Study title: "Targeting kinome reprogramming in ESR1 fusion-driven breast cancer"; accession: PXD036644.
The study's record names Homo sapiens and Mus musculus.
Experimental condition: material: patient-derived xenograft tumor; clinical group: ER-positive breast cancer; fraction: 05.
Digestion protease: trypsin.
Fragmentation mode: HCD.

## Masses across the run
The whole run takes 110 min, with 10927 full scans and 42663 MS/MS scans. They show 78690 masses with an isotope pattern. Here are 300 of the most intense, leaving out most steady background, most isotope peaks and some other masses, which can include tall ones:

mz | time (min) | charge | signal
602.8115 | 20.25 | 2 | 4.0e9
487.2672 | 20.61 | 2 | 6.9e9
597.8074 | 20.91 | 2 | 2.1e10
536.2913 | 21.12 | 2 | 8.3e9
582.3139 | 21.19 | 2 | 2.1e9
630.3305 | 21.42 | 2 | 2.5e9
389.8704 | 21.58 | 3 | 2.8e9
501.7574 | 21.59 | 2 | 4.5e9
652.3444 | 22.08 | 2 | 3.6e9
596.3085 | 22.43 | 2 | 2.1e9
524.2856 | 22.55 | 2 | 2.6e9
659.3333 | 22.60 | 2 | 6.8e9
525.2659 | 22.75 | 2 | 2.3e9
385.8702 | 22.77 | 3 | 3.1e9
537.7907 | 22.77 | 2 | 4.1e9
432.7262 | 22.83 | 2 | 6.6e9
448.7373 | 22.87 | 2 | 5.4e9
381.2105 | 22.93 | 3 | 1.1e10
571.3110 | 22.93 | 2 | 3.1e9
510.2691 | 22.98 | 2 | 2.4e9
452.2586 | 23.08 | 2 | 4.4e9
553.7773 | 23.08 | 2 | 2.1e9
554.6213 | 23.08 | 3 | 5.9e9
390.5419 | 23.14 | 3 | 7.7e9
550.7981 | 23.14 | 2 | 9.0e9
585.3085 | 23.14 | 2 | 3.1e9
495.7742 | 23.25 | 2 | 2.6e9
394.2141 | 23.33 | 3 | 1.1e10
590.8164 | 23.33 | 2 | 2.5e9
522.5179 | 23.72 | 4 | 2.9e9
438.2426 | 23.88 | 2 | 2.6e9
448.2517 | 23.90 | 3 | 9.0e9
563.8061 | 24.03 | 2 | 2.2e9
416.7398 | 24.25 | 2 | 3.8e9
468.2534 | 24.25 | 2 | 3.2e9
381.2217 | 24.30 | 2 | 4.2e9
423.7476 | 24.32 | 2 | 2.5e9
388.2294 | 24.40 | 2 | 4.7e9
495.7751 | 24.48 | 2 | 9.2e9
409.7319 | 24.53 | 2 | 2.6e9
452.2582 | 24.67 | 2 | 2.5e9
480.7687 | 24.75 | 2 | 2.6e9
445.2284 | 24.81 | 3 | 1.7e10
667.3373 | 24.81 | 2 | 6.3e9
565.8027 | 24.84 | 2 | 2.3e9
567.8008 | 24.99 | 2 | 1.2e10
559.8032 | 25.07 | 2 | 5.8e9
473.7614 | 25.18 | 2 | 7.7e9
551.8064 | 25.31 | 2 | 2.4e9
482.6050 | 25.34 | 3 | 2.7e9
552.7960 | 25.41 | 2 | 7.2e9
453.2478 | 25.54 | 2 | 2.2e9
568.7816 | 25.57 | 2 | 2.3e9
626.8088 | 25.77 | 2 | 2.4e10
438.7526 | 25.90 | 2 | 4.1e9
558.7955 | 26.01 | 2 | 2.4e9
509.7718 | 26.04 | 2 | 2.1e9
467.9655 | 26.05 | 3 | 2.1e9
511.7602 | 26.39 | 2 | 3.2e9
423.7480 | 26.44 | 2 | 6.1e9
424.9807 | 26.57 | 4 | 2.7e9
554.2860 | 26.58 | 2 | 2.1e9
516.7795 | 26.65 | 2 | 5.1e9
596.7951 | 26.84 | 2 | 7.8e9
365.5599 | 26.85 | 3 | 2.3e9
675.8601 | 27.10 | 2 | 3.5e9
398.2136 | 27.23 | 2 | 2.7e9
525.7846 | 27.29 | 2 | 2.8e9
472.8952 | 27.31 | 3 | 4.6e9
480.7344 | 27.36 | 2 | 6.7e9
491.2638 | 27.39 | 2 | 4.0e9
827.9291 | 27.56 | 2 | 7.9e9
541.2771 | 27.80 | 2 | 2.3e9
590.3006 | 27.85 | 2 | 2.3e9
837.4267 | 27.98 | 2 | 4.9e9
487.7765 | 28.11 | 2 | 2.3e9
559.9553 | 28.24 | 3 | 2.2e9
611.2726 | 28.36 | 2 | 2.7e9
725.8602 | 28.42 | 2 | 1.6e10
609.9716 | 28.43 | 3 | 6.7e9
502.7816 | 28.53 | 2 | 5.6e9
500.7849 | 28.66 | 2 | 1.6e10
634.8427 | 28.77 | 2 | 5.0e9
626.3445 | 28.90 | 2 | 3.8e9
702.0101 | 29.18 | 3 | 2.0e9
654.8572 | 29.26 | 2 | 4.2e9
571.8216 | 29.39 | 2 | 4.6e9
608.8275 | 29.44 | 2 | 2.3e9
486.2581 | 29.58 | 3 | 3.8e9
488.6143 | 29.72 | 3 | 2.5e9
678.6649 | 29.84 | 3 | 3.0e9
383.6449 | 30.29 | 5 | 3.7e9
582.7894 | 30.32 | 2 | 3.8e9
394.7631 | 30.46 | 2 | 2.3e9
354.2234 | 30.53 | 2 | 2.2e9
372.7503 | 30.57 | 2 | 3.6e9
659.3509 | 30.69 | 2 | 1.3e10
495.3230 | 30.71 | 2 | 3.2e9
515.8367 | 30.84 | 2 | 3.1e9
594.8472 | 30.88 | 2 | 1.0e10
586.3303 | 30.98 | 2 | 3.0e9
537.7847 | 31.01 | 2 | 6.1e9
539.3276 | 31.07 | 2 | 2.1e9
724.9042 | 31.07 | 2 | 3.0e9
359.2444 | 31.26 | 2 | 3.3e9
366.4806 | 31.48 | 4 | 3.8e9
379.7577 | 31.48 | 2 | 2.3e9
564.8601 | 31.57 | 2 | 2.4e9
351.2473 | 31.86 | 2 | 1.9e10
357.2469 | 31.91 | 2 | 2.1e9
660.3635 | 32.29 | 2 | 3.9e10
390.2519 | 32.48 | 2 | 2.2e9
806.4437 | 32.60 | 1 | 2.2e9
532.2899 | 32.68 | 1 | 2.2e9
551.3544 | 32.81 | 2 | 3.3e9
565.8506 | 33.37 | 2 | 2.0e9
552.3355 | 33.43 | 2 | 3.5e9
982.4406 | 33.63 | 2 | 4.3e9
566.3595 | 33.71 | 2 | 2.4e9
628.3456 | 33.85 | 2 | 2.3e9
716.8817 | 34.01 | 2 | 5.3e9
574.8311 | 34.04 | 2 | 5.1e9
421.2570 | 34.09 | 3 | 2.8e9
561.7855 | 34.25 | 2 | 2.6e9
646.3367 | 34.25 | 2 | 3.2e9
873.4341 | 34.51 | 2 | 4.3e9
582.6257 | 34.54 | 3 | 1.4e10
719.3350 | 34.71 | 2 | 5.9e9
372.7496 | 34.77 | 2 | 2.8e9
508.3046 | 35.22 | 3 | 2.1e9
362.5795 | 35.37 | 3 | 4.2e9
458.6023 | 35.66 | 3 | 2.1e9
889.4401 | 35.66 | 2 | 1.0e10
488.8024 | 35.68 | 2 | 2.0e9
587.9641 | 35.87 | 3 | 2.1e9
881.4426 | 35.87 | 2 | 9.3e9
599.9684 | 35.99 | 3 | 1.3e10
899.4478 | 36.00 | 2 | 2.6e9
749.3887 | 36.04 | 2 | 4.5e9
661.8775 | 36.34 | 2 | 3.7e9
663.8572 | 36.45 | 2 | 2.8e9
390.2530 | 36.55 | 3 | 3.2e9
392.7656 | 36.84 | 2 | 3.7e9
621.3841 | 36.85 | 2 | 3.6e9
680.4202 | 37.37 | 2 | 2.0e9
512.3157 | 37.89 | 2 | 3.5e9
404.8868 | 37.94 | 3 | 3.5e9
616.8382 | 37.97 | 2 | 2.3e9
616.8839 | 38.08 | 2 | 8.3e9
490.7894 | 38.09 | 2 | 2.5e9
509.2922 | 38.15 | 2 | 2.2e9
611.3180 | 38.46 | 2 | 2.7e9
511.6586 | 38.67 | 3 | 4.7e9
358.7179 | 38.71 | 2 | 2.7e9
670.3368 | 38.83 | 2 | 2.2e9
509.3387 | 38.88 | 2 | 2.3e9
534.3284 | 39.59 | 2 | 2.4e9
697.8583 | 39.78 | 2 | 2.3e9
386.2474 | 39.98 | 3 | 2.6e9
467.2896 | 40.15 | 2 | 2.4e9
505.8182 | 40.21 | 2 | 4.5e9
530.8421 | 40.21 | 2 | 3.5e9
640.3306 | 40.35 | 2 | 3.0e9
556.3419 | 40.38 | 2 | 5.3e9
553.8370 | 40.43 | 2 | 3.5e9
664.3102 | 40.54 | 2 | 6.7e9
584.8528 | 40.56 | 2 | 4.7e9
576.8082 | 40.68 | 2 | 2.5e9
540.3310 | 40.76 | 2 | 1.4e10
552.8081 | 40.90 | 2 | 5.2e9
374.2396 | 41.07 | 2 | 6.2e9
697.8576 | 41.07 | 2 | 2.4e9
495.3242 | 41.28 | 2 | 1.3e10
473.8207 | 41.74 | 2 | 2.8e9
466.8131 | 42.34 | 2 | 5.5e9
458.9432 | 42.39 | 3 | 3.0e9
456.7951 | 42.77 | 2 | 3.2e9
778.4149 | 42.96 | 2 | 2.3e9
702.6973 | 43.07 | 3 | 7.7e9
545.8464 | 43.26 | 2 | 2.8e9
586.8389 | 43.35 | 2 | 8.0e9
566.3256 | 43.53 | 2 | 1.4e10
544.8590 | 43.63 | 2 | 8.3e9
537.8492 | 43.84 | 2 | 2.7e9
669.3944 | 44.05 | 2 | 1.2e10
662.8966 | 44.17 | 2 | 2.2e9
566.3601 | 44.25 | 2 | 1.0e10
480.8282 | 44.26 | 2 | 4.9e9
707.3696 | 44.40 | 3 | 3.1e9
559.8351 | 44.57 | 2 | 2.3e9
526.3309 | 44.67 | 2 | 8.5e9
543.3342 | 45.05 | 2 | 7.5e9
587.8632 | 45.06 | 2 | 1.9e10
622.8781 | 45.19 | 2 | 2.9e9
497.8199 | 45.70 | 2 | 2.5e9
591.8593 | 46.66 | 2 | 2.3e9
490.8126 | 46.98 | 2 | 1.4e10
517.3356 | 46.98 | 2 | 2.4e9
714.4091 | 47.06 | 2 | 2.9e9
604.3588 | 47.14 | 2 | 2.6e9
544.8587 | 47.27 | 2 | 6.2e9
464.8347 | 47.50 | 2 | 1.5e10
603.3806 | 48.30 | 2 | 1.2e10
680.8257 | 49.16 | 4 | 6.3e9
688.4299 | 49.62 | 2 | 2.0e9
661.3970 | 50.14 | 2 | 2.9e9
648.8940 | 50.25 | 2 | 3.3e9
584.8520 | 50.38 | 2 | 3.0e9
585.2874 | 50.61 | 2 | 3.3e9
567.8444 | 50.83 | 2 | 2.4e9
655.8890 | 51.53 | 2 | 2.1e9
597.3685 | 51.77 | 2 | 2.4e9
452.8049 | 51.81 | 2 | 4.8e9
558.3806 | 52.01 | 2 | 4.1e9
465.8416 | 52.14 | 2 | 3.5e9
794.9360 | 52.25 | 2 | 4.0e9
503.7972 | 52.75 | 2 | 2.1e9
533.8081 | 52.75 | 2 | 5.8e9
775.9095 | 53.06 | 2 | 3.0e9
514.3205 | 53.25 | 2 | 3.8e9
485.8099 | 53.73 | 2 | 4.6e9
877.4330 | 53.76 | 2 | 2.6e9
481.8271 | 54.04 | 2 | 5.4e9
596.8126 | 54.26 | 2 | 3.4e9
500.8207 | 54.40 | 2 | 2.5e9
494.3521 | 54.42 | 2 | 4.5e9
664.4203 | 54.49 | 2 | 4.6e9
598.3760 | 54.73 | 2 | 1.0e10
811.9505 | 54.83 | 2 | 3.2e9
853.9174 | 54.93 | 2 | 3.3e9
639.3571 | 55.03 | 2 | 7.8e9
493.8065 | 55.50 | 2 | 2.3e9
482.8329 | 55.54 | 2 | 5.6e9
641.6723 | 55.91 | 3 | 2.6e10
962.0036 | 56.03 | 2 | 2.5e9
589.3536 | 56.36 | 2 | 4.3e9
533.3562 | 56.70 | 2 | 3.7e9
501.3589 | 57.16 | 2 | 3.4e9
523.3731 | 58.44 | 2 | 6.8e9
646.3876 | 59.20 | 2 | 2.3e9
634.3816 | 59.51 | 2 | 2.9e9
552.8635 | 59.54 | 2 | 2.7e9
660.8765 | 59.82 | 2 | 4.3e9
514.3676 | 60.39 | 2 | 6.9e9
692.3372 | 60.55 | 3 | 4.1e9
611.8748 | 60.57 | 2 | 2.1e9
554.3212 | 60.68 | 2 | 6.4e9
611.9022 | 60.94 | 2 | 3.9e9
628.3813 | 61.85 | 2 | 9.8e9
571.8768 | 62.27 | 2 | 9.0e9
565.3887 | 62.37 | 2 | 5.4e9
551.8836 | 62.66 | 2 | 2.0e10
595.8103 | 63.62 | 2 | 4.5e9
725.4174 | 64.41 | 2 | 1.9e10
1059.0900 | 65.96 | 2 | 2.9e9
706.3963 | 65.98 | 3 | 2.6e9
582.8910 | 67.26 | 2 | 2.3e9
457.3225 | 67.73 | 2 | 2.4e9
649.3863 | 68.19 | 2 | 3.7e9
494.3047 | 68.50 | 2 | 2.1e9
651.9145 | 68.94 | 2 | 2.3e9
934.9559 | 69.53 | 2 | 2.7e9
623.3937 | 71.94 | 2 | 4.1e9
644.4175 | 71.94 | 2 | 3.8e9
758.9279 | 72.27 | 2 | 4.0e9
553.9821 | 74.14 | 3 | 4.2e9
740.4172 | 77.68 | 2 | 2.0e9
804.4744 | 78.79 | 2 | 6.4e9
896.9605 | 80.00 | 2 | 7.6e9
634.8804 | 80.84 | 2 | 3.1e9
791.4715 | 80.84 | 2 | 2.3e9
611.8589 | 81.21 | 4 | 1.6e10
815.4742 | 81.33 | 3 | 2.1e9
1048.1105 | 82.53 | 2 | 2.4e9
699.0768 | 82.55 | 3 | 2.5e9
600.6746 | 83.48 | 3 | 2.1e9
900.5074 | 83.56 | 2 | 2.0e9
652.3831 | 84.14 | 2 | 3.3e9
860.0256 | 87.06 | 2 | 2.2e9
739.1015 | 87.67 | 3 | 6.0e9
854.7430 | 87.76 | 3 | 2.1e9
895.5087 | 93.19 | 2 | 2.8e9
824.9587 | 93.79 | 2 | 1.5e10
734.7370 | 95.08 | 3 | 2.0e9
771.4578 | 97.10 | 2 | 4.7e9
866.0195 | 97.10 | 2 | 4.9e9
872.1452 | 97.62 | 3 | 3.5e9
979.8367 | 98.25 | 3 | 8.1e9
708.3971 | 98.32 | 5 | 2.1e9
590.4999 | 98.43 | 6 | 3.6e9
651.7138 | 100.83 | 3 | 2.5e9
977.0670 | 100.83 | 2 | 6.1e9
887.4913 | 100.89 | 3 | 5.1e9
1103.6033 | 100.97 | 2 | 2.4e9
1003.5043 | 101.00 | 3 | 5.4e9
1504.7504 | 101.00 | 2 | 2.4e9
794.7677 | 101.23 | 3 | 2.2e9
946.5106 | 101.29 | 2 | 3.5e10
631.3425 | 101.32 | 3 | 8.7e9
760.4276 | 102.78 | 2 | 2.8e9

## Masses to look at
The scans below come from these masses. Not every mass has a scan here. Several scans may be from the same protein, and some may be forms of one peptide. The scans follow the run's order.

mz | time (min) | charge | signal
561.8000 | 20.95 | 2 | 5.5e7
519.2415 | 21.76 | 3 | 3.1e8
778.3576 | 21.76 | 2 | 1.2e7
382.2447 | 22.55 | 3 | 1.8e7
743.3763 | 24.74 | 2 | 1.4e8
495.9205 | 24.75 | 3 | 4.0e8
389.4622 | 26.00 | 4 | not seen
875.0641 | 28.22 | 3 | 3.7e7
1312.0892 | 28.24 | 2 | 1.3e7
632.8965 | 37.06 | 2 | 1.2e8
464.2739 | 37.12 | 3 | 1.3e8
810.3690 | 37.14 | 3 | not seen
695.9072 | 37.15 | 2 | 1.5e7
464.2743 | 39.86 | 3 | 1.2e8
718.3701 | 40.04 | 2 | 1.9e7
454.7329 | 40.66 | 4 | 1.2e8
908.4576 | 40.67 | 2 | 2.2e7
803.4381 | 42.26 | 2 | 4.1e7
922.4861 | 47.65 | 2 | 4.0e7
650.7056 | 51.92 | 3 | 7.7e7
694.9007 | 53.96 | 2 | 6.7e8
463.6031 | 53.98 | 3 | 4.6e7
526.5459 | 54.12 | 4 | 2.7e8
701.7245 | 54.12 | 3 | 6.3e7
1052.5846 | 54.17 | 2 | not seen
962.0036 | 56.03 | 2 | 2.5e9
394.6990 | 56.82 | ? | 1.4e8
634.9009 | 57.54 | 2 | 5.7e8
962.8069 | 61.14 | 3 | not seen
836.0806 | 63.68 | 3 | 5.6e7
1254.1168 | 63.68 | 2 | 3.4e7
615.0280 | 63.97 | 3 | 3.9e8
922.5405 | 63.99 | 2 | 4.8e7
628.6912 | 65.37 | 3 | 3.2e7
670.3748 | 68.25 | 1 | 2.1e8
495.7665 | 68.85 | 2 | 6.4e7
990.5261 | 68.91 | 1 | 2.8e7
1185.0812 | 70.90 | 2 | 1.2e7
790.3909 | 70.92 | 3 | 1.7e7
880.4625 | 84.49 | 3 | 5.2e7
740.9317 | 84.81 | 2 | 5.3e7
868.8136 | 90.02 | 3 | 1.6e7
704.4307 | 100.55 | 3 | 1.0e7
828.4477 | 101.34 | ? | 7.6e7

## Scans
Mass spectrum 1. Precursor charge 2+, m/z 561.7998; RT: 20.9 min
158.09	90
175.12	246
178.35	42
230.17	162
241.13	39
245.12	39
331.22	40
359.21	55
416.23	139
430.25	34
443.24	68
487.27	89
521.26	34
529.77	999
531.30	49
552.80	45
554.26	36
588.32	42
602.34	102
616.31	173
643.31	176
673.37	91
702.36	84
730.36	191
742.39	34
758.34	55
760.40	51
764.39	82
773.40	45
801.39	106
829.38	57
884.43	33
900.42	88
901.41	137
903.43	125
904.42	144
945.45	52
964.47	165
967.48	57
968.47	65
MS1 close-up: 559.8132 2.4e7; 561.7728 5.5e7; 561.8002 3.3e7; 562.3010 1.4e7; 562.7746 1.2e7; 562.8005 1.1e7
Leading candidate: (+229.16)-EAATASTSR - confident, 98%
Identified fragments: 175.12 -> y1; 521.26 -> y5; 764.39 -> y8; 359.21 -> b1; 430.25 -> b2; 602.34 -> b4; 673.37 -> b5; 760.40 -> b6; 158.09 -> y1-NH3; 245.12 -> y2-NH3; 742.39 -> b6-H2O; 331.22 -> a1; 552.80 -> parent-H2O++; 230.17 -> tag ion

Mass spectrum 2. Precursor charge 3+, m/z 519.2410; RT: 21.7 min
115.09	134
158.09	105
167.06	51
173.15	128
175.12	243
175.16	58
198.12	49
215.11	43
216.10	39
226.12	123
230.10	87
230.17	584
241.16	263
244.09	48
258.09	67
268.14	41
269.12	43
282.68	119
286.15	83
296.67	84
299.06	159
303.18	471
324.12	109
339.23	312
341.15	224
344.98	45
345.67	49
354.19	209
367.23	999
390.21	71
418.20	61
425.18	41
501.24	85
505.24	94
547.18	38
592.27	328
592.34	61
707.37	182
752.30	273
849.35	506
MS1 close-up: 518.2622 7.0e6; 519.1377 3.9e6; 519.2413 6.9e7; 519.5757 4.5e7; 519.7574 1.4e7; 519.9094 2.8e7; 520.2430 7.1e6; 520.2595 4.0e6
Leading candidate: (+229.16)-HPQDPC(+57.02)SSDAGR - confident, 99%
Identified fragments: 175.12 -> y1; 303.18 -> y3; 418.20 -> y4; 505.24 -> y5; 592.27 -> y6; 752.30 -> y7; 849.35 -> y8; 425.18 -> y8++; 367.23 -> b1; 592.34 -> b3; 296.67 -> b3++; 707.37 -> b4; 354.19 -> b4++; 158.09 -> y1-NH3; 215.11 -> y2-NH3; 286.15 -> y3-NH3; 345.67 -> b4-NH3++; 339.23 -> a1; 198.12 -> int(PQ-CO); 216.10 -> int(QD-CO); 226.12 -> int(PQ); 230.10 -> int(PC(+57.02)-CO); 244.09 -> int(QD); 258.09 -> int(PC(+57.02)); 341.15 -> int(PQD); 547.18 -> int(PC(+57.02)SSD); 230.17 -> tag ion

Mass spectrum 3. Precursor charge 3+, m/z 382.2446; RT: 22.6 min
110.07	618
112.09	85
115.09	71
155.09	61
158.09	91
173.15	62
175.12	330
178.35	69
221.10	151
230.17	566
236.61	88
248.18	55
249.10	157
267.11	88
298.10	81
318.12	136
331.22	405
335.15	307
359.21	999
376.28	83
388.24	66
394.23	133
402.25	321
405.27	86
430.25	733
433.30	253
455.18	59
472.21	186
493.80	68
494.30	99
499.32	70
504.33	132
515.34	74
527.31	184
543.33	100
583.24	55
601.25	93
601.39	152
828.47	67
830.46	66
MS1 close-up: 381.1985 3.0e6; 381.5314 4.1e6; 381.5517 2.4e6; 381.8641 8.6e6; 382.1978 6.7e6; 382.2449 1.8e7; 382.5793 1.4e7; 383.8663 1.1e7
Leading candidate: (+229.16)-TGRPAGK(+229.16) - confident, 99%
Identified fragments: 376.28 -> y1; 433.30 -> y2; 504.33 -> y3; 601.39 -> y4; 331.22 -> b1; 388.24 -> b2; 527.31 -> b3-NH3; 112.09 -> imm(R-NH3); 230.17 -> tag ion

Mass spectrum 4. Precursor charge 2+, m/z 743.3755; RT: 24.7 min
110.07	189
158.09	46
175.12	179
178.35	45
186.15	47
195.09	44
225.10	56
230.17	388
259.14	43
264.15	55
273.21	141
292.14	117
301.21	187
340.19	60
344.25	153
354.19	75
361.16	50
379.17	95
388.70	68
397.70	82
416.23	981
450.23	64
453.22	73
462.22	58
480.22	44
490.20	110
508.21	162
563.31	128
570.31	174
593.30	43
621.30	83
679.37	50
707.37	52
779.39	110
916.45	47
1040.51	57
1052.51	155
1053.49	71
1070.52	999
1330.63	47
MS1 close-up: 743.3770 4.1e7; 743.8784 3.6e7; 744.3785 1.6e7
Leading candidate: (+229.16)-ADPGHSEISSTR - confident, 99%
Identified fragments: 175.12 -> y1; 450.23 -> y4; 563.31 -> y5; 779.39 -> y7; 916.45 -> y8; 1070.52 -> y10; 301.21 -> b1; 416.23 -> b2; 570.31 -> b4; 707.37 -> b5; 397.70 -> b6++; 462.22 -> b7++; 158.09 -> y1-NH3; 259.14 -> y2-NH3; 1052.51 -> y10-H2O; 1053.49 -> y10-NH3; 388.70 -> b6-H2O++; 453.22 -> b7-H2O++; 273.21 -> a1; 679.37 -> a5; 195.09 -> int(GH); 225.10 -> int(HS); 292.14 -> int(PGH); 379.17 -> int(PGHS); 508.21 -> int(PGHSE); 621.30 -> int(PGHSEI); 110.07 -> imm(H); 230.17 -> tag ion

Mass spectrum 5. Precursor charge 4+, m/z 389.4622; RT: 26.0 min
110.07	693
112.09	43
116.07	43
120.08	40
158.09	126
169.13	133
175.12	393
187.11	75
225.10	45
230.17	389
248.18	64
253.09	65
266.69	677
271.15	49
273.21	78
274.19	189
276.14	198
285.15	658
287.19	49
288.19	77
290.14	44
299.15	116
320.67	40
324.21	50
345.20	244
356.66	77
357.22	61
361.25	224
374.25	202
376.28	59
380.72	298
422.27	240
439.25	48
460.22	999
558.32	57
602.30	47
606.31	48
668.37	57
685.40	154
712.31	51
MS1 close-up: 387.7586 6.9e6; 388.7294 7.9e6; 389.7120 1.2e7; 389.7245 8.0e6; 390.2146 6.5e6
Leading candidate: no peptide assigned

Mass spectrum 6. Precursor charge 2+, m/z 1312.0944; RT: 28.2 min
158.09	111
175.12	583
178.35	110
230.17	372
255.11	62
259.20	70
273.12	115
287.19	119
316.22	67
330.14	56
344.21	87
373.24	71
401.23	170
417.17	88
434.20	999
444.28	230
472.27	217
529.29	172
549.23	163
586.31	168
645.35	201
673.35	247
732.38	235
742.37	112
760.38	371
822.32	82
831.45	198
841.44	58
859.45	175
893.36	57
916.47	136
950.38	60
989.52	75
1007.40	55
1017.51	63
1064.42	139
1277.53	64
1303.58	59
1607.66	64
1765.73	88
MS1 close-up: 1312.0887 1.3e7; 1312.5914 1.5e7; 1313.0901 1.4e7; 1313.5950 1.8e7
Leading candidate: (+229.16)-GGGAGGSSVGTGGGGTGGVGGGAGSEDSGDR - confident, 99%
Identified fragments: 175.12 -> y1; 434.20 -> y4; 549.23 -> y5; 822.32 -> y8; 893.36 -> y9; 950.38 -> y10; 1007.40 -> y11; 1064.42 -> y12; 1277.53 -> y15; 287.19 -> b1; 344.21 -> b2; 401.23 -> b3; 472.27 -> b4; 529.29 -> b5; 586.31 -> b6; 673.35 -> b7; 760.38 -> b8; 859.45 -> b9; 916.47 -> b10; 1017.51 -> b11; 158.09 -> y1-NH3; 273.12 -> y2-NH3; 330.14 -> y3-NH3; 417.17 -> y4-NH3; 742.37 -> b8-H2O; 841.44 -> b9-H2O; 259.20 -> a1; 316.22 -> a2; 373.24 -> a3; 444.28 -> a4; 645.35 -> a7; 732.38 -> a8; 831.45 -> a9; 989.52 -> a11; 1303.58 -> parent-NH3++; 230.17 -> tag ion

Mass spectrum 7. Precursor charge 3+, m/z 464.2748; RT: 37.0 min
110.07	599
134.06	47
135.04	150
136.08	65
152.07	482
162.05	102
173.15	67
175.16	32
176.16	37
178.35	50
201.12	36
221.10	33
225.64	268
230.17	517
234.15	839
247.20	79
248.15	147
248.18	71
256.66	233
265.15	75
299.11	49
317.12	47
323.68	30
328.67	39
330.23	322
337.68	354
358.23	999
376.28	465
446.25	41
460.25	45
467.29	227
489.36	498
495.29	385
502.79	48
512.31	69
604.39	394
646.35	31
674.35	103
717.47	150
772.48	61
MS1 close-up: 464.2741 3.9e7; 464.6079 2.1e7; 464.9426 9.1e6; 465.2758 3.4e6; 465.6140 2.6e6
Leading candidate: (+229.16)-ESEVLDLK(+229.16) - probable, 90%; or (+229.16)-PMESLDLK(+229.16) - unlikely, 5%
The fragments do not clearly separate these candidates.
Identified fragments under the best match: 376.28 -> y1; 489.36 -> y2; 604.39 -> y3; 717.47 -> y4; 446.25 -> b2; 230.17 -> tag ion

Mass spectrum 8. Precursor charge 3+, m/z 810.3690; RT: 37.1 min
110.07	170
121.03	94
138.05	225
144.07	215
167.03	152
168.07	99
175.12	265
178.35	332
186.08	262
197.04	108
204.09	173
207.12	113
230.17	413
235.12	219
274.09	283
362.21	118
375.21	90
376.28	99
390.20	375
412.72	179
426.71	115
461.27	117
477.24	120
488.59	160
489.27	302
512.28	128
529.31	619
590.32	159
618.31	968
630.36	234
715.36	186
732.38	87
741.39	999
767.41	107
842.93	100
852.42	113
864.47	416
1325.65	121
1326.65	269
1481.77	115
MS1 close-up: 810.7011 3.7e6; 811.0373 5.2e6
Leading candidate: (+229.16)-C(+57.02)VEPHTPSGLR and O-linked sugar of composition HexNAc1Hex1NeuAc2 (+947.323 Da), position not fixed by the fragments - probable, 90%
Identified fragments: 175.12 -> y1; 529.31 -> y5; 630.36 -> y6; 767.41 -> y7; 864.47 -> y8; 390.20 -> b1; 489.27 -> b2; 618.31 -> b3; 715.36 -> b4; 852.42 -> b5; 426.71 -> b5++; 477.24 -> b6++; 512.28 -> y5-NH3; 375.21 -> y7-H2O++; 362.21 -> a1; 461.27 -> a2; 590.32 -> a3; 138.05 -> oxonium HexNAc fragment; 144.07 -> oxonium HexNAc fragment; 168.07 -> oxonium HexNAc-2H2O; 186.08 -> oxonium HexNAc-H2O; 204.09 -> oxonium HexNAc; 274.09 -> oxonium NeuAc-H2O; 741.39 -> Y0++; 842.93 -> Y1++; 1481.77 -> Y0; 207.12 -> int(PH-CO); 235.12 -> int(PH); 110.07 -> imm(H); 230.17 -> tag ion

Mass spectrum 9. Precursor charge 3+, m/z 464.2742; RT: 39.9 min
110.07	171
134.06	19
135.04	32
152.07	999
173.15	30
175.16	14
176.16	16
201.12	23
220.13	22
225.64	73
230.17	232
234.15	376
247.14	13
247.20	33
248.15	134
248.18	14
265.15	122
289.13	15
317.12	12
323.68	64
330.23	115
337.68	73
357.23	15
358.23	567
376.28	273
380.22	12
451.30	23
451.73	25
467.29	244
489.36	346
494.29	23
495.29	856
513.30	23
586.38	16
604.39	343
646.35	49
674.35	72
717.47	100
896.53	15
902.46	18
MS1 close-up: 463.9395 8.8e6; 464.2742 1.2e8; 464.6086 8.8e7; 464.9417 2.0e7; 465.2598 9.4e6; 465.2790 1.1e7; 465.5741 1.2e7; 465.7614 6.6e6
Leading candidate: (+229.16)-PMESLDLK(+229.16) - possible, 50%; or (+229.16)-ESEVLDLK(+229.16) - unlikely, 10%
The fragments do not clearly separate these candidates.
Identified fragments under the best match: 376.28 -> y1; 489.36 -> y2; 604.39 -> y3; 717.47 -> y4; 674.35 -> b4; 902.46 -> b6; 586.38 -> y3-H2O; 230.17 -> tag ion

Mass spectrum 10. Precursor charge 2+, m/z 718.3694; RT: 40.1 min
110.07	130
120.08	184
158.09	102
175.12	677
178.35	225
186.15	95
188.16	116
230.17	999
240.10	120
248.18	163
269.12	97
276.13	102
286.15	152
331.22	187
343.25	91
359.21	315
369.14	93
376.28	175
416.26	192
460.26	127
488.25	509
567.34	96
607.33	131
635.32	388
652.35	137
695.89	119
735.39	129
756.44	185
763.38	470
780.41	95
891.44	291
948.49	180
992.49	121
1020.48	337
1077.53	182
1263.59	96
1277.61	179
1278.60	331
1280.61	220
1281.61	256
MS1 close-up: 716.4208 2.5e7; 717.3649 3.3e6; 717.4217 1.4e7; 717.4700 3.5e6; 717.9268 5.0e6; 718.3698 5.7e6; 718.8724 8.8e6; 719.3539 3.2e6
Leading candidate: (+229.16)-EEFQQEIQR - confident, 99%
Identified fragments: 175.12 -> y1; 416.26 -> y3; 948.49 -> y7; 1077.53 -> y8; 359.21 -> b1; 488.25 -> b2; 635.32 -> b3; 763.38 -> b4; 891.44 -> b5; 1020.48 -> b6; 158.09 -> y1-NH3; 286.15 -> y2-NH3; 331.22 -> a1; 460.26 -> a2; 607.33 -> a3; 735.39 -> a4; 992.49 -> a6; 276.13 -> int(FQ); 120.08 -> imm(F); 230.17 -> tag ion

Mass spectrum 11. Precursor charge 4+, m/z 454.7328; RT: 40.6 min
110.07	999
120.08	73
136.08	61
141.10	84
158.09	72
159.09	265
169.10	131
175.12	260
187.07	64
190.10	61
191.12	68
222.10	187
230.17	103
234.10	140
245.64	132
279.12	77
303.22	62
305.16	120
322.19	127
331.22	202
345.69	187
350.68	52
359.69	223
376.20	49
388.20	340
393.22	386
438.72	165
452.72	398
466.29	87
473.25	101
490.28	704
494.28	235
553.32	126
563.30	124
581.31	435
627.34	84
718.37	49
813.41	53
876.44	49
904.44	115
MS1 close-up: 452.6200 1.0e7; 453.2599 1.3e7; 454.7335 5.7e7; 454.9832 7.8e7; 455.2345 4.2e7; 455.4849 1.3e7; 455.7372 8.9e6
Leading candidate: (+229.16)-TYSHGEVWHPAFR - confident, 99%
Identified fragments: 175.12 -> y1; 322.19 -> y2; 393.22 -> y3; 490.28 -> y4; 245.64 -> y4++; 627.34 -> y5; 813.41 -> y6; 331.22 -> b1; 494.28 -> b2; 581.31 -> b3; 718.37 -> b4; 359.69 -> b4++; 388.20 -> b5++; 904.44 -> b6; 452.72 -> b6++; 158.09 -> y1-NH3; 305.16 -> y2-NH3; 376.20 -> y3-NH3; 473.25 -> y4-NH3; 563.30 -> b3-H2O; 350.68 -> b4-H2O++; 303.22 -> a1; 466.29 -> a2; 553.32 -> a3; 876.44 -> a6; 141.10 -> int(PA-CO); 169.10 -> int(PA); 187.07 -> int(GE); 110.07 -> imm(H); 120.08 -> imm(F); 136.08 -> imm(Y); 159.09 -> imm(W); 230.17 -> tag ion

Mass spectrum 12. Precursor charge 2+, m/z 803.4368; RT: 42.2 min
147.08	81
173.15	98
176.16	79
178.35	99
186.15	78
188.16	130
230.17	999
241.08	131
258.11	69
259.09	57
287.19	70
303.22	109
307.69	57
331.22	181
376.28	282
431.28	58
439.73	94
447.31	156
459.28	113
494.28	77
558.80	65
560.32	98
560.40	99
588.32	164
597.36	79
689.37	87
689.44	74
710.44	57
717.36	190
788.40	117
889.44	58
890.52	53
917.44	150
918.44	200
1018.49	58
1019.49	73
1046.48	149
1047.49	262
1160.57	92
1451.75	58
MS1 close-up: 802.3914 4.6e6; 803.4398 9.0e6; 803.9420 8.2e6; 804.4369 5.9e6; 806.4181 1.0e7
Leading candidate: (+229.16)-TQEEAEELAK(+229.16) - confident, 99%
Identified fragments: 376.28 -> y1; 447.31 -> y2; 560.40 -> y3; 689.44 -> y4; 331.22 -> b1; 459.28 -> b2; 588.32 -> b3; 717.36 -> b4; 788.40 -> b5; 917.44 -> b6; 1046.48 -> b7; 303.22 -> a1; 431.28 -> a2; 560.32 -> a3; 689.37 -> a4; 889.44 -> a6; 1018.49 -> a7; 230.17 -> tag ion; 1019.49 -> a7 isotope

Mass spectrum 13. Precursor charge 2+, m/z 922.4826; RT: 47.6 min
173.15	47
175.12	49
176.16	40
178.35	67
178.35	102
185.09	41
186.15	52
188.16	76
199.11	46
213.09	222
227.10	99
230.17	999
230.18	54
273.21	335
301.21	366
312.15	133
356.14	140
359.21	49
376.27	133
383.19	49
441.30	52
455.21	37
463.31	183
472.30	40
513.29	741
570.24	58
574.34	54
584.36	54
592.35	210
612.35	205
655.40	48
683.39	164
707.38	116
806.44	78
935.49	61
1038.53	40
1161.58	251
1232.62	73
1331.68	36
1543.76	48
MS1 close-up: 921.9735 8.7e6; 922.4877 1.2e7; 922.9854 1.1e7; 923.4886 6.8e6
Leading candidate: (+229.16)-APDVAPEEVDESK(+229.16) - confident, 99%
Identified fragments: 376.27 -> y1; 463.31 -> y2; 592.35 -> y3; 707.38 -> y4; 806.44 -> y5; 935.49 -> y6; 1161.58 -> y8; 1232.62 -> y9; 1331.68 -> y10; 1543.76 -> y12; 301.21 -> b1; 513.29 -> b3; 612.35 -> b4; 683.39 -> b5; 1038.53 -> b8; 574.34 -> y3-H2O; 273.21 -> a1; 584.36 -> a4; 655.40 -> a5; 185.09 -> int(PD-CO); 199.11 -> int(PE-CO); 213.09 -> int(PD); 227.10 -> int(PE); 312.15 -> int(PDV); 356.14 -> int(PEE); 383.19 -> int(PDVA); 455.21 -> int(PEEV); 570.24 -> int(PEEVD); 230.17 -> tag ion

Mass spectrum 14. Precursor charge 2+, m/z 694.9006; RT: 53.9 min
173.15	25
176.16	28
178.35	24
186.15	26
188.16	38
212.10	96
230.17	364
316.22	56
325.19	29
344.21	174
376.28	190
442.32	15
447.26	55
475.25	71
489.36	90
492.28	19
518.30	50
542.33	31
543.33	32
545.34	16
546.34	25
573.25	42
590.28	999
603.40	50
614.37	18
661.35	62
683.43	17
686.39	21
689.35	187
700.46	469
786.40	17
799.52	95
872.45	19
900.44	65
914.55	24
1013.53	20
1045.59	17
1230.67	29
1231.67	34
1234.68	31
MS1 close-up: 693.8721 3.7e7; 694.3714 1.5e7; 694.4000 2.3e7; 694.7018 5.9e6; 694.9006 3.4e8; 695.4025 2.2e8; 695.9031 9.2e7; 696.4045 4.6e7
Leading candidate: (+229.16)-NMDVPNIK(+229.16) - confident, 99%
Identified fragments: 376.28 -> y1; 489.36 -> y2; 603.40 -> y3; 700.46 -> y4; 799.52 -> y5; 914.55 -> y6; 1045.59 -> y7; 344.21 -> b1; 475.25 -> b2; 590.28 -> b3; 689.35 -> b4; 786.40 -> b5; 900.44 -> b6; 1013.53 -> b7; 683.43 -> y4-NH3; 573.25 -> b3-NH3; 316.22 -> a1; 447.26 -> a2; 661.35 -> a4; 872.45 -> a6; 686.39 -> parent-NH3++; 212.10 -> int(PN); 325.19 -> int(PNI); 230.17 -> tag ion

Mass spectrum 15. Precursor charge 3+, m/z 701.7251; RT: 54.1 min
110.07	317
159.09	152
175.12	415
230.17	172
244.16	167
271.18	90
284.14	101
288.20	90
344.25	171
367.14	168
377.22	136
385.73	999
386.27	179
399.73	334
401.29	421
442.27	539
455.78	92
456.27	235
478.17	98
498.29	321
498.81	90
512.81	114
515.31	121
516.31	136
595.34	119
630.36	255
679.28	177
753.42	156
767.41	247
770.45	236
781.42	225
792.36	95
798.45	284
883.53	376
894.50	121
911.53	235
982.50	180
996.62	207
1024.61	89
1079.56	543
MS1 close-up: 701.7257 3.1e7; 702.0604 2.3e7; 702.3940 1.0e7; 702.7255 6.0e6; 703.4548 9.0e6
Leading candidate: (+229.16)-REPWLLPSQHNDIIR - confident, 99%
Identified fragments: 175.12 -> y1; 288.20 -> y2; 401.29 -> y3; 516.31 -> y4; 630.36 -> y5; 767.41 -> y6; 982.50 -> y8; 1079.56 -> y9; 386.27 -> b1; 515.31 -> b2; 798.45 -> b4; 399.73 -> b4++; 911.53 -> b5; 456.27 -> b5++; 1024.61 -> b6; 512.81 -> b6++; 271.18 -> y2-NH3; 498.29 -> b2-NH3; 595.34 -> b3-NH3; 781.42 -> b4-NH3; 894.50 -> b5-NH3; 770.45 -> a4; 883.53 -> a5; 996.62 -> a6; 284.14 -> int(PW); 367.14 -> int(HND); 679.28 -> int(PSQHND); 110.07 -> imm(H); 159.09 -> imm(W); 230.17 -> tag ion

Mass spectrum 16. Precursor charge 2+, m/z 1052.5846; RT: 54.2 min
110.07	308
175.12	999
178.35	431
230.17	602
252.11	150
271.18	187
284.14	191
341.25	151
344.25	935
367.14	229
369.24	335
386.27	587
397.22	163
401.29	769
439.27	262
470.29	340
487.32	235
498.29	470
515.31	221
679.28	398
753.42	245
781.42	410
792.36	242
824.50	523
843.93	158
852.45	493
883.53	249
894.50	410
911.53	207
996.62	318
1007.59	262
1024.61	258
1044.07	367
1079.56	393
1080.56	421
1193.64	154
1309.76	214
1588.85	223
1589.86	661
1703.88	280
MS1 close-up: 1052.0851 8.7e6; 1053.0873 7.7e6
Relative to scan 15, this peptide measures about 1.00 Da heavier. Shared peaks include scan 15's b1, b2, b5, b6, y1 and y3. Shifted by that mass: that scan's y9 to 1080.56.
Leading candidate: (+229.16)-REPWLLPSQHN(+0.98)DIIR - possible, 60%; or (+229.16)-REPWLLPSQ(+0.98)HNDIIR - unlikely, 15%; or (+229.16)-REPWLLPSQHNDIIR picked at isotope +1 - unlikely, 10%
The extra dalton could be deamidation or an isotope peak.
Identified fragments under the best match: 175.12 -> y1; 401.29 -> y3; 1080.56 -> y9; 1193.64 -> y10; 1589.86 -> y13; 386.27 -> b1; 515.31 -> b2; 911.53 -> b5; 1024.61 -> b6; 1588.85 -> b11; 1703.88 -> b12; 852.45 -> b12++; 271.18 -> y2-NH3; 498.29 -> b2-NH3; 781.42 -> b4-NH3; 894.50 -> b5-NH3; 1007.59 -> b6-NH3; 843.93 -> b12-NH3++; 487.32 -> a2; 883.53 -> a5; 996.62 -> a6; 1044.07 -> parent-NH3++; 284.14 -> int(PW); 397.22 -> int(PWL); 110.07 -> imm(H); 230.17 -> tag ion

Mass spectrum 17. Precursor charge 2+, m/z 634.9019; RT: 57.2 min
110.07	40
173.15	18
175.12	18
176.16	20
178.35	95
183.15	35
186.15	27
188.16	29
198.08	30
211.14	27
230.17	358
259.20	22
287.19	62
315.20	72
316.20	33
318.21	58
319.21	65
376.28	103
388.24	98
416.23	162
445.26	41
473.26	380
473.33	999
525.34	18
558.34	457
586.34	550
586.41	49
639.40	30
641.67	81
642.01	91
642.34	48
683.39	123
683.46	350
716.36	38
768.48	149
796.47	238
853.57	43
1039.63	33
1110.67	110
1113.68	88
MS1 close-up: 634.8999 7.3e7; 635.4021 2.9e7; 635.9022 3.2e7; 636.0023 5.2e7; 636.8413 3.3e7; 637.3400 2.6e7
Leading candidate: (+229.16)-GEGLPLPK(+229.16) - confident, 99%
Identified fragments: 376.28 -> y1; 473.33 -> y2; 586.41 -> y3; 683.46 -> y4; 853.57 -> y6; 287.19 -> b1; 416.23 -> b2; 473.26 -> b3; 586.34 -> b4; 683.39 -> b5; 796.47 -> b6; 259.20 -> a1; 388.24 -> a2; 445.26 -> a3; 558.34 -> a4; 768.48 -> a6; 183.15 -> int(LP-CO); 211.14 -> int(LP); 230.17 -> tag ion

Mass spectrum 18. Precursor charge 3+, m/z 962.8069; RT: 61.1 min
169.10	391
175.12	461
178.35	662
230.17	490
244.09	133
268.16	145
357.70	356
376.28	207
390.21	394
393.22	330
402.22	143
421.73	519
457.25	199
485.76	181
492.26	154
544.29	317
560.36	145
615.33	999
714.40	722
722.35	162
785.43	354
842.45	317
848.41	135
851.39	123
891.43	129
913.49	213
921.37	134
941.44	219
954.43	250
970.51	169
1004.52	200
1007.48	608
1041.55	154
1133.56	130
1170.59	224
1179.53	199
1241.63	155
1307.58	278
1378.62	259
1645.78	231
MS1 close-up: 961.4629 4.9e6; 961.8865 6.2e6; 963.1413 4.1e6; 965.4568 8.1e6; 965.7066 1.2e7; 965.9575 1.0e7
Leading candidate: (+229.16)-GDAAAVAGAGAEAPAVAGAGDGVETESMVR - confident, 99%
Identified fragments: 175.12 -> y1; 492.26 -> y4; 722.35 -> y6; 851.39 -> y7; 1007.48 -> y9; 1179.53 -> y11; 1307.58 -> y13; 1378.62 -> y14; 1645.78 -> y17; 402.22 -> b2; 544.29 -> b4; 615.33 -> b5; 714.40 -> b6; 785.43 -> b7; 842.45 -> b8; 913.49 -> b9; 970.51 -> b10; 1041.55 -> b11; 1170.59 -> b12; 1241.63 -> b13; 169.10 -> int(AP); 244.09 -> int(AGD); 268.16 -> int(PAV); 230.17 -> tag ion

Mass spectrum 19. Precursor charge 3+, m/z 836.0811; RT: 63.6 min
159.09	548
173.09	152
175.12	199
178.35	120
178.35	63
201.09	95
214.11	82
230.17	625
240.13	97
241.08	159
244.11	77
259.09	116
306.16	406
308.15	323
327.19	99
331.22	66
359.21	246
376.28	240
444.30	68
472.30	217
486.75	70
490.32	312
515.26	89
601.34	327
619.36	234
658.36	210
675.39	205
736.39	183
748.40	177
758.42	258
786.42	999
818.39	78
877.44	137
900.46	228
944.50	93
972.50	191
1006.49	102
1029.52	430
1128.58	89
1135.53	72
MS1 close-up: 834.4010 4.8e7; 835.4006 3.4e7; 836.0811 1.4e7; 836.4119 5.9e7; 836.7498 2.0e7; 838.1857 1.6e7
Leading candidate: (+229.16)-EIEGQWGVTAAEEEEENK(+229.16) - confident, 99%
Identified fragments: 376.28 -> y1; 490.32 -> y2; 619.36 -> y3; 748.40 -> y4; 877.44 -> y5; 1006.49 -> y6; 1135.53 -> y7; 359.21 -> b1; 472.30 -> b2; 601.34 -> b3; 658.36 -> b4; 786.42 -> b5; 972.50 -> b6; 1029.52 -> b7; 1128.58 -> b8; 331.22 -> a1; 444.30 -> a2; 758.42 -> a5; 944.50 -> a6; 173.09 -> int(TA); 201.09 -> int(AE); 241.08 -> int(EE-H2O); 244.11 -> int(WG); 259.09 -> int(EE); 159.09 -> imm(W); 230.17 -> tag ion

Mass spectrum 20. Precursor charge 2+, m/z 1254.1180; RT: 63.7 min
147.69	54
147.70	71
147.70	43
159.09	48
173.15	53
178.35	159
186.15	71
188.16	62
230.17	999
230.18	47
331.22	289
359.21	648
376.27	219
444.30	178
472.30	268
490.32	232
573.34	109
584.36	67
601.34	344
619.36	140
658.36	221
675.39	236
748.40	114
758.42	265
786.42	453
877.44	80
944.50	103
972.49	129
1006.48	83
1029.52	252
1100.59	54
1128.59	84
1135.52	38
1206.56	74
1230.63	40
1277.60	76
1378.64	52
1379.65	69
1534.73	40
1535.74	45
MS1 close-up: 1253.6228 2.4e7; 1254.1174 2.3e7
Leading candidate: (+229.16)-EIEGQWGVTAAEEEEENK(+229.16) picked at isotope +1 - confident, 99%
Identified fragments: 376.27 -> y1; 490.32 -> y2; 619.36 -> y3; 748.40 -> y4; 877.44 -> y5; 1006.48 -> y6; 1135.52 -> y7; 1206.56 -> y8; 1277.60 -> y9; 1378.64 -> y10; 1534.73 -> y12; 359.21 -> b1; 472.30 -> b2; 601.34 -> b3; 658.36 -> b4; 786.42 -> b5; 972.49 -> b6; 1029.52 -> b7; 1128.59 -> b8; 331.22 -> a1; 444.30 -> a2; 573.34 -> a3; 758.42 -> a5; 944.50 -> a6; 1100.59 -> a8; 159.09 -> imm(W); 230.17 -> tag ion; 1379.65 -> y10 isotope; 1535.74 -> y12 isotope

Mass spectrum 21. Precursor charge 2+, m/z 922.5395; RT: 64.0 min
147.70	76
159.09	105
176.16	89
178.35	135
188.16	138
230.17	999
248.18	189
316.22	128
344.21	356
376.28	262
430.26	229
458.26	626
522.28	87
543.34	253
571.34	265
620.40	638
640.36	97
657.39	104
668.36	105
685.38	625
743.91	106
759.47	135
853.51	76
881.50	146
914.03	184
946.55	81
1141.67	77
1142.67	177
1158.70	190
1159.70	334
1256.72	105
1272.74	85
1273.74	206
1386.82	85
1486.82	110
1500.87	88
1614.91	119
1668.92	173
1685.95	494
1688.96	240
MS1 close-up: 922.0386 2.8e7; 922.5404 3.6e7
Leading candidate: (+229.16)-NNLNPVWRPFK(+229.16) picked at isotope +1 - confident, 99%
Identified fragments: 376.28 -> y1; 620.40 -> y3; 1158.70 -> y7; 1272.74 -> y8; 344.21 -> b1; 458.26 -> b2; 571.34 -> b3; 685.38 -> b4; 881.50 -> b6; 759.47 -> y4-NH3; 1141.67 -> y7-NH3; 668.36 -> b4-NH3; 316.22 -> a1; 430.26 -> a2; 543.34 -> a3; 657.39 -> a4; 853.51 -> a6; 159.09 -> imm(W); 230.17 -> tag ion; 1142.67 -> y7-NH3 isotope; 1159.70 -> y7 isotope; 1273.74 -> y8 isotope

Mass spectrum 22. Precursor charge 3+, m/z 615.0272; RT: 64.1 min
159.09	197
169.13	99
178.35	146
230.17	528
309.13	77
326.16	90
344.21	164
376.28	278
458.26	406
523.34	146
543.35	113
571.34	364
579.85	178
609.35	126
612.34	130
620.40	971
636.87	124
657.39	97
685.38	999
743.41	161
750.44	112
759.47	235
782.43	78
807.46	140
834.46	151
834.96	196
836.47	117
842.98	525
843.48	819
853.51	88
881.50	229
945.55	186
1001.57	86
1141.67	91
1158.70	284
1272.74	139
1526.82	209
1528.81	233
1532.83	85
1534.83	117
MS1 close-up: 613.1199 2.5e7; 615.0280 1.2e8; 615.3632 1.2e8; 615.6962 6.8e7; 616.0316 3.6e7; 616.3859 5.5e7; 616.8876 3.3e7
Leading candidate: (+229.16)-NNLNPVWRPFK(+229.16) - confident, 99%
Identified fragments: 376.28 -> y1; 523.34 -> y2; 620.40 -> y3; 1158.70 -> y7; 579.85 -> y7++; 1272.74 -> y8; 636.87 -> y8++; 750.44 -> y10++; 344.21 -> b1; 458.26 -> b2; 571.34 -> b3; 685.38 -> b4; 782.43 -> b5; 881.50 -> b6; 612.34 -> b8++; 759.47 -> y4-NH3; 945.55 -> y5-NH3; 1141.67 -> y7-NH3; 543.35 -> a3; 657.39 -> a4; 853.51 -> a6; 609.35 -> parent-NH3+++; 159.09 -> imm(W); 230.17 -> tag ion

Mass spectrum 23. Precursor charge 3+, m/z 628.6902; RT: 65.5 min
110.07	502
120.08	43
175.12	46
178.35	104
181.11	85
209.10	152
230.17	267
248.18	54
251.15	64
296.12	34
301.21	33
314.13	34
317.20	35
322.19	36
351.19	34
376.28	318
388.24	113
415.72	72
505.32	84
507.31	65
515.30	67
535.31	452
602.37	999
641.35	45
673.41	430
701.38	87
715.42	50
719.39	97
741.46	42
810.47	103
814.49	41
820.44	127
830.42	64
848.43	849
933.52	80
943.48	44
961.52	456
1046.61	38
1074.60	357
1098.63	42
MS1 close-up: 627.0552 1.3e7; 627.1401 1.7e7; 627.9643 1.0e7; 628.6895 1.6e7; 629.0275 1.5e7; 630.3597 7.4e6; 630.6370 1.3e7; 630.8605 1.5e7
Leading candidate: (+229.16)-SAFPSEILHAPEK(+229.16) - confident, 99%
Identified fragments: 376.28 -> y1; 505.32 -> y2; 602.37 -> y3; 673.41 -> y4; 810.47 -> y5; 317.20 -> b1; 388.24 -> b2; 535.31 -> b3; 719.39 -> b5; 848.43 -> b6; 961.52 -> b7; 1074.60 -> b8; 701.38 -> b5-H2O; 830.42 -> b6-H2O; 507.31 -> a3; 820.44 -> a6; 933.52 -> a7; 1046.61 -> a8; 181.11 -> int(HA-CO); 209.10 -> int(HA); 251.15 -> int(LH); 296.12 -> int(PSE-H2O); 314.13 -> int(PSE); 322.19 -> int(LHA); 110.07 -> imm(H); 120.08 -> imm(F); 230.17 -> tag ion

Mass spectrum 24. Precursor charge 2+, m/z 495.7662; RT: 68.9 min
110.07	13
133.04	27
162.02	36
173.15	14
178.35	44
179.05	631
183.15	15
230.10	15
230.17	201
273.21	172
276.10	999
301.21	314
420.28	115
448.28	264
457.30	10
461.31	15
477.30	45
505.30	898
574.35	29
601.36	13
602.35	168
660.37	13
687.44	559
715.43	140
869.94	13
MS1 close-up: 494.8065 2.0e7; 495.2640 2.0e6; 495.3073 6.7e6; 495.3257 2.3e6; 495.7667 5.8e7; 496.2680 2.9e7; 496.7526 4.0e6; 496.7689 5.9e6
Leading candidate: (+229.16)-AFGPLPC(+57.02) - confident, 99%
Identified fragments: 179.05 -> y1; 276.10 -> y2; 301.21 -> b1; 448.28 -> b2; 505.30 -> b3; 602.35 -> b4; 715.43 -> b5; 273.21 -> a1; 420.28 -> a2; 477.30 -> a3; 574.35 -> a4; 687.44 -> a5; 133.04 -> imm(C(cam)); 230.17 -> tag ion

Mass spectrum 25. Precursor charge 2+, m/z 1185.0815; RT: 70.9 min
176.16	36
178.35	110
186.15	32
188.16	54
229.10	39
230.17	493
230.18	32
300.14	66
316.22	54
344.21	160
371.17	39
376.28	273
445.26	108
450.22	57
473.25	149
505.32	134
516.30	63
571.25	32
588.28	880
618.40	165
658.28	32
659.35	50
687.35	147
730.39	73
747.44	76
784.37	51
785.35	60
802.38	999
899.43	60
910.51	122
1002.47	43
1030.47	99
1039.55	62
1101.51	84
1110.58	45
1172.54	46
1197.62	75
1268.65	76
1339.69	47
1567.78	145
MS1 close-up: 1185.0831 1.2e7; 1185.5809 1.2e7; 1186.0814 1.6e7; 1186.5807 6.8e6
Leading candidate: (+229.16)-NEDVDPMAASAEYELEK(+229.16) - confident, 99%
Identified fragments: 376.28 -> y1; 505.32 -> y2; 618.40 -> y3; 747.44 -> y4; 910.51 -> y5; 1039.55 -> y6; 1110.58 -> y7; 1197.62 -> y8; 1268.65 -> y9; 1339.69 -> y10; 1567.78 -> y12; 344.21 -> b1; 473.25 -> b2; 588.28 -> b3; 687.35 -> b4; 802.38 -> b5; 899.43 -> b6; 1030.47 -> b7; 1101.51 -> b8; 1172.54 -> b9; 571.25 -> b3-NH3; 784.37 -> b5-H2O; 785.35 -> b5-NH3; 316.22 -> a1; 445.26 -> a2; 659.35 -> a4; 1002.47 -> a7; 229.10 -> int(PM); 300.14 -> int(PMA); 371.17 -> int(PMAA); 230.17 -> tag ion

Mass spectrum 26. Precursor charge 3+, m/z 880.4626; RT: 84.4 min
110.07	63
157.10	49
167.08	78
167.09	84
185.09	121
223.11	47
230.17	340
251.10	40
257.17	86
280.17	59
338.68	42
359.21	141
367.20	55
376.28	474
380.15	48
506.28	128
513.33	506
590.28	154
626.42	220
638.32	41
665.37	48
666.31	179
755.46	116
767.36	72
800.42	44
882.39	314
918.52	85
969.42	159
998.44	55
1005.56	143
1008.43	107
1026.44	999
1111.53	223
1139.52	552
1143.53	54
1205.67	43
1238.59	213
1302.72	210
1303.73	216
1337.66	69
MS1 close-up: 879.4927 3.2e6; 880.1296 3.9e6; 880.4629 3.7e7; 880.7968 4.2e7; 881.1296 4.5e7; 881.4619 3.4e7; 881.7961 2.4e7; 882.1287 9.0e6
Leading candidate: (+229.16)-EFC(+57.02)TDSGLVVPSISYELHK(+229.16) - confident, 99%
Identified fragments: 376.28 -> y1; 513.33 -> y2; 257.17 -> y2++; 626.42 -> y3; 755.46 -> y4; 918.52 -> y5; 1005.56 -> y6; 1205.67 -> y8; 1302.72 -> y9; 359.21 -> b1; 506.28 -> b2; 666.31 -> b3; 767.36 -> b4; 882.39 -> b5; 969.42 -> b6; 1026.44 -> b7; 1139.52 -> b8; 1238.59 -> b9; 1337.66 -> b10; 1008.43 -> b7-H2O; 638.32 -> a3; 998.44 -> a7; 1111.53 -> a8; 157.10 -> int(PS-CO); 167.08 -> int(PS-H2O); 185.09 -> int(PS); 223.11 -> int(SY-CO); 251.10 -> int(SY); 380.15 -> int(SYE); 110.07 -> imm(H); 230.17 -> tag ion; 1303.73 -> y9 isotope

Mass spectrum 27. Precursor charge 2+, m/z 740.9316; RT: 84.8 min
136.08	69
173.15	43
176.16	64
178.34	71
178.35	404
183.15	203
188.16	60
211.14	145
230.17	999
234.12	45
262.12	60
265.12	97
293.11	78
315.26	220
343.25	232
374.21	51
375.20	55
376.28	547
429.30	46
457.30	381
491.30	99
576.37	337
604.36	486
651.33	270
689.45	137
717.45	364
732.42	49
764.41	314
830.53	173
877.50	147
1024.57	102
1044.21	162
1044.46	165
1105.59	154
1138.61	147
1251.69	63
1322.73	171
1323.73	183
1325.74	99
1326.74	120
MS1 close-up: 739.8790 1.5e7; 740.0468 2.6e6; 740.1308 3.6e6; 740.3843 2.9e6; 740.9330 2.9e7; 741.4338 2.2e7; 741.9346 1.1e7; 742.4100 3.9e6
Leading candidate: (+229.16)-LNFILC(+57.02)DK(+229.16) - confident, 99%
Identified fragments: 376.28 -> y1; 491.30 -> y2; 651.33 -> y3; 764.41 -> y4; 877.50 -> y5; 1024.57 -> y6; 1138.61 -> y7; 343.25 -> b1; 457.30 -> b2; 604.36 -> b3; 717.45 -> b4; 830.53 -> b5; 1105.59 -> b7; 315.26 -> a1; 429.30 -> a2; 576.37 -> a3; 689.45 -> a4; 732.42 -> parent-NH3++; 234.12 -> int(NF-CO); 262.12 -> int(NF); 375.20 -> int(NFI); 230.17 -> tag ion

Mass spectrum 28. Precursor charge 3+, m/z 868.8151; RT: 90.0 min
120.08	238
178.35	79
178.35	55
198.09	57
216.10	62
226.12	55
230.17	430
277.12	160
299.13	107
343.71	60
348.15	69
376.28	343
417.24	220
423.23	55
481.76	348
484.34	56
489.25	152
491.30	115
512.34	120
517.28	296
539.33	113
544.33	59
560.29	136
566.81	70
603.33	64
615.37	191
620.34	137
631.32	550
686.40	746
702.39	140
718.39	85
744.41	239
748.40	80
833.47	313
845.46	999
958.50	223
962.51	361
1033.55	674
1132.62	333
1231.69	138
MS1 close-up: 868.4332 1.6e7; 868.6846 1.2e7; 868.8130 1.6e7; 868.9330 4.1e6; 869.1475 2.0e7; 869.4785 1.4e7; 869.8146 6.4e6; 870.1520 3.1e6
Leading candidate: (+229.16)-INSAAFEAVVVTNTIPQEDK(+229.16) - confident, 99%
Identified fragments: 376.28 -> y1; 491.30 -> y2; 620.34 -> y3; 748.40 -> y4; 845.46 -> y5; 423.23 -> y5++; 544.33 -> b3; 615.37 -> b4; 686.40 -> b5; 833.47 -> b6; 962.51 -> b7; 1033.55 -> b8; 1132.62 -> b9; 1231.69 -> b10; 198.09 -> int(TN-H2O); 216.10 -> int(TN); 226.12 -> int(PQ); 277.12 -> int(FE); 348.15 -> int(AFE); 120.08 -> imm(F); 230.17 -> tag ion
Apparently also in the isolation window: (+229.16)-SGDAAIVDMVPGK(+229.16)PM(+15.99)C(+57.02)VESFSDYPPLGR (4+, m/z 868.18): 489.25 -> b3; 539.33 -> y5; 560.29 -> b4; 631.32 -> b5; 702.39 -> y6; 744.41 -> b6; 958.50 -> b8

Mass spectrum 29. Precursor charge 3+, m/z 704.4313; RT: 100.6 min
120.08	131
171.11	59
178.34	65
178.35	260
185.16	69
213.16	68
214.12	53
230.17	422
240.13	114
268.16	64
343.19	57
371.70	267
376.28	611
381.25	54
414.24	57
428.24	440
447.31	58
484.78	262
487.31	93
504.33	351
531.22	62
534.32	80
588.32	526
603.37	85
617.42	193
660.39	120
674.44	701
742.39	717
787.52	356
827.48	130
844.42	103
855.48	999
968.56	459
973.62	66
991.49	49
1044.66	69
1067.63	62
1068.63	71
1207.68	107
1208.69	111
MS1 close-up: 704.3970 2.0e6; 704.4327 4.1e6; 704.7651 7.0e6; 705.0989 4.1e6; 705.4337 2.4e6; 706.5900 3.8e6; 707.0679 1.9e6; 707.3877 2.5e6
Leading candidate: (+229.16)-ETQPGLLVASVLGLQK(+229.16) - confident, 99%
Identified fragments: 376.28 -> y1; 504.33 -> y2; 617.42 -> y3; 674.44 -> y4; 787.52 -> y5; 973.62 -> y7; 1044.66 -> y8; 588.32 -> b3; 742.39 -> b5; 855.48 -> b6; 968.56 -> b7; 1067.63 -> b8; 1207.68 -> b10-H2O; 827.48 -> a6; 171.11 -> int(GL); 185.16 -> int(LV-CO); 213.16 -> int(LV); 268.16 -> int(PGL); 381.25 -> int(PGLL); 230.17 -> tag ion; 1068.63 -> b8 isotope; 1208.69 -> b10-H2O isotope

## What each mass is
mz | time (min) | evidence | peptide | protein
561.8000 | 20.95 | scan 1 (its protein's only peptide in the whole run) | (+229.16)-EAATASTSR | TONSL (rests on one peptide)
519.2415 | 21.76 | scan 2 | (+229.16)-HPQDPC(+57.02)SSDAGR | CHRDL2
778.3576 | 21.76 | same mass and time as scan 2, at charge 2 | (+229.16)-HPQDPC(+57.02)SSDAGR | CHRDL2
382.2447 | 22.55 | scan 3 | (+229.16)-TGRPAGK(+229.16) | CPNE3
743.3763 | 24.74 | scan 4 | (+229.16)-ADPGHSEISSTR | CHRDL2
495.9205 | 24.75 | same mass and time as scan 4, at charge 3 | (+229.16)-ADPGHSEISSTR | CHRDL2
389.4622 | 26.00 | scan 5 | no label | -
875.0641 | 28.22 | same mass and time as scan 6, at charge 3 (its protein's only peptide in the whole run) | (+229.16)-GGGAGGSSVGTGGGGTGGVGGGAGSEDSGDR | RING1 (rests on one peptide)
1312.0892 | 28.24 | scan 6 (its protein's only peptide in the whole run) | (+229.16)-GGGAGGSSVGTGGGGTGGVGGGAGSEDSGDR | RING1 (rests on one peptide)
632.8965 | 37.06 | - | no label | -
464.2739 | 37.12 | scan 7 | (+229.16)-ESEVLDLK(+229.16) | PCNT
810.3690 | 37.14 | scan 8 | (+229.16)-C(+57.02)VEPHTPSGLR + O-linked sugar of composition HexNAc1Hex1NeuAc2 (+947.323 Da) (site open) | CHRDL2
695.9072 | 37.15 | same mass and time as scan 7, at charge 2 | (+229.16)-ESEVLDLK(+229.16) | PCNT
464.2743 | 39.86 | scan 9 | (+229.16)-PMESLDLK(+229.16) (uncertain) | -
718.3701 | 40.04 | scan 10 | (+229.16)-EEFQQEIQR | PCNT
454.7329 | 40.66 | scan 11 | (+229.16)-TYSHGEVWHPAFR | CHRDL2
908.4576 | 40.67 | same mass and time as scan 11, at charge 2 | (+229.16)-TYSHGEVWHPAFR | CHRDL2
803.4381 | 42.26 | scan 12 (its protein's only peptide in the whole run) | (+229.16)-TQEEAEELAK(+229.16) | GFOD1 (rests on one peptide)
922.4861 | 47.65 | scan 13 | (+229.16)-APDVAPEEVDESK(+229.16) | PPP1R9B
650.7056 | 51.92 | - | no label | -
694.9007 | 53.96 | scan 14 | (+229.16)-NMDVPNIK(+229.16) | EIF5A (or a close relative)
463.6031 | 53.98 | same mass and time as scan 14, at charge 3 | (+229.16)-NMDVPNIK(+229.16) | EIF5A (or a close relative)
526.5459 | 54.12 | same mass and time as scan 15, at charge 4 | (+229.16)-REPWLLPSQHNDIIR | GANAB
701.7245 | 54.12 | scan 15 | (+229.16)-REPWLLPSQHNDIIR | GANAB
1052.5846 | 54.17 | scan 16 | (+229.16)-REPWLLPSQHN(+0.98)DIIR (uncertain) | GANAB
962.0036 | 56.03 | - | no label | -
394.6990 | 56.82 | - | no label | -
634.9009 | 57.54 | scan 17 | (+229.16)-GEGLPLPK(+229.16) | DNAJB1
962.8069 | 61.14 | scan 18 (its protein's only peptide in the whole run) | (+229.16)-GDAAAVAGAGAEAPAVAGAGDGVETESMVR | RLF (rests on one peptide)
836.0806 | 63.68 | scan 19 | (+229.16)-EIEGQWGVTAAEEEEENK(+229.16) | TUBGCP3
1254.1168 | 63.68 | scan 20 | (+229.16)-EIEGQWGVTAAEEEEENK(+229.16) picked at isotope +1 | TUBGCP3
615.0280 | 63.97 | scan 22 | (+229.16)-NNLNPVWRPFK(+229.16) | CPNE3
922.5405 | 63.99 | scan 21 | (+229.16)-NNLNPVWRPFK(+229.16) picked at isotope +1 | CPNE3
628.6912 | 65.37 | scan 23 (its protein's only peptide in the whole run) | (+229.16)-SAFPSEILHAPEK(+229.16) | Ephx1 (rests on one peptide)
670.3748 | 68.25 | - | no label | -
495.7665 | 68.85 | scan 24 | (+229.16)-AFGPLPC(+57.02) | CHRDL2
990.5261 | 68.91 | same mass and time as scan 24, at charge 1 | (+229.16)-AFGPLPC(+57.02) | CHRDL2
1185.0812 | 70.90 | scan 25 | (+229.16)-NEDVDPMAASAEYELEK(+229.16) | PPP1R9B
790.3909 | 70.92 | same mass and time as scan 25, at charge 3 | (+229.16)-NEDVDPMAASAEYELEK(+229.16) | PPP1R9B
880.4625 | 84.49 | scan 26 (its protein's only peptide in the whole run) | (+229.16)-EFC(+57.02)TDSGLVVPSISYELHK(+229.16) | EDC3 (rests on one peptide)
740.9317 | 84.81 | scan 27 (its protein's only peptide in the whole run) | (+229.16)-LNFILC(+57.02)DK(+229.16) | HUS1 (rests on one peptide)
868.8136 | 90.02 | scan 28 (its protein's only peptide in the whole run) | (+229.16)-INSAAFEAVVVTNTIPQEDK(+229.16) | Prps2 (rests on one peptide)
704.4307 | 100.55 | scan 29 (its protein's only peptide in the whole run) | (+229.16)-ETQPGLLVASVLGLQK(+229.16) | HPS3 (rests on one peptide)
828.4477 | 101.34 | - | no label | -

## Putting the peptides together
- Scans 2, 4, 8, 11 and 24: 5 peptides of Chordin-like protein 2 (CHRDL2, Q6WN34). These scans cover residues 95-105, 196-207, 258-277 and 319-330 of its 429 residues.
- Scans 3, 21 and 22: 2 peptides of Copine-3 (CPNE3, O75131). These scans cover residues 119-125 and 185-195 of its 537 residues.
- Scans 7 and 10: 2 peptides of Pericentrin (PCNT, O95613). These scans cover residues 1493-1501 and 1652-1659 of its 3336 residues.
- Scans 13 and 25: 2 peptides of Neurabin-2 (PPP1R9B, Q96SB3). These scans cover residues 371-383 and 471-487 of its 817 residues.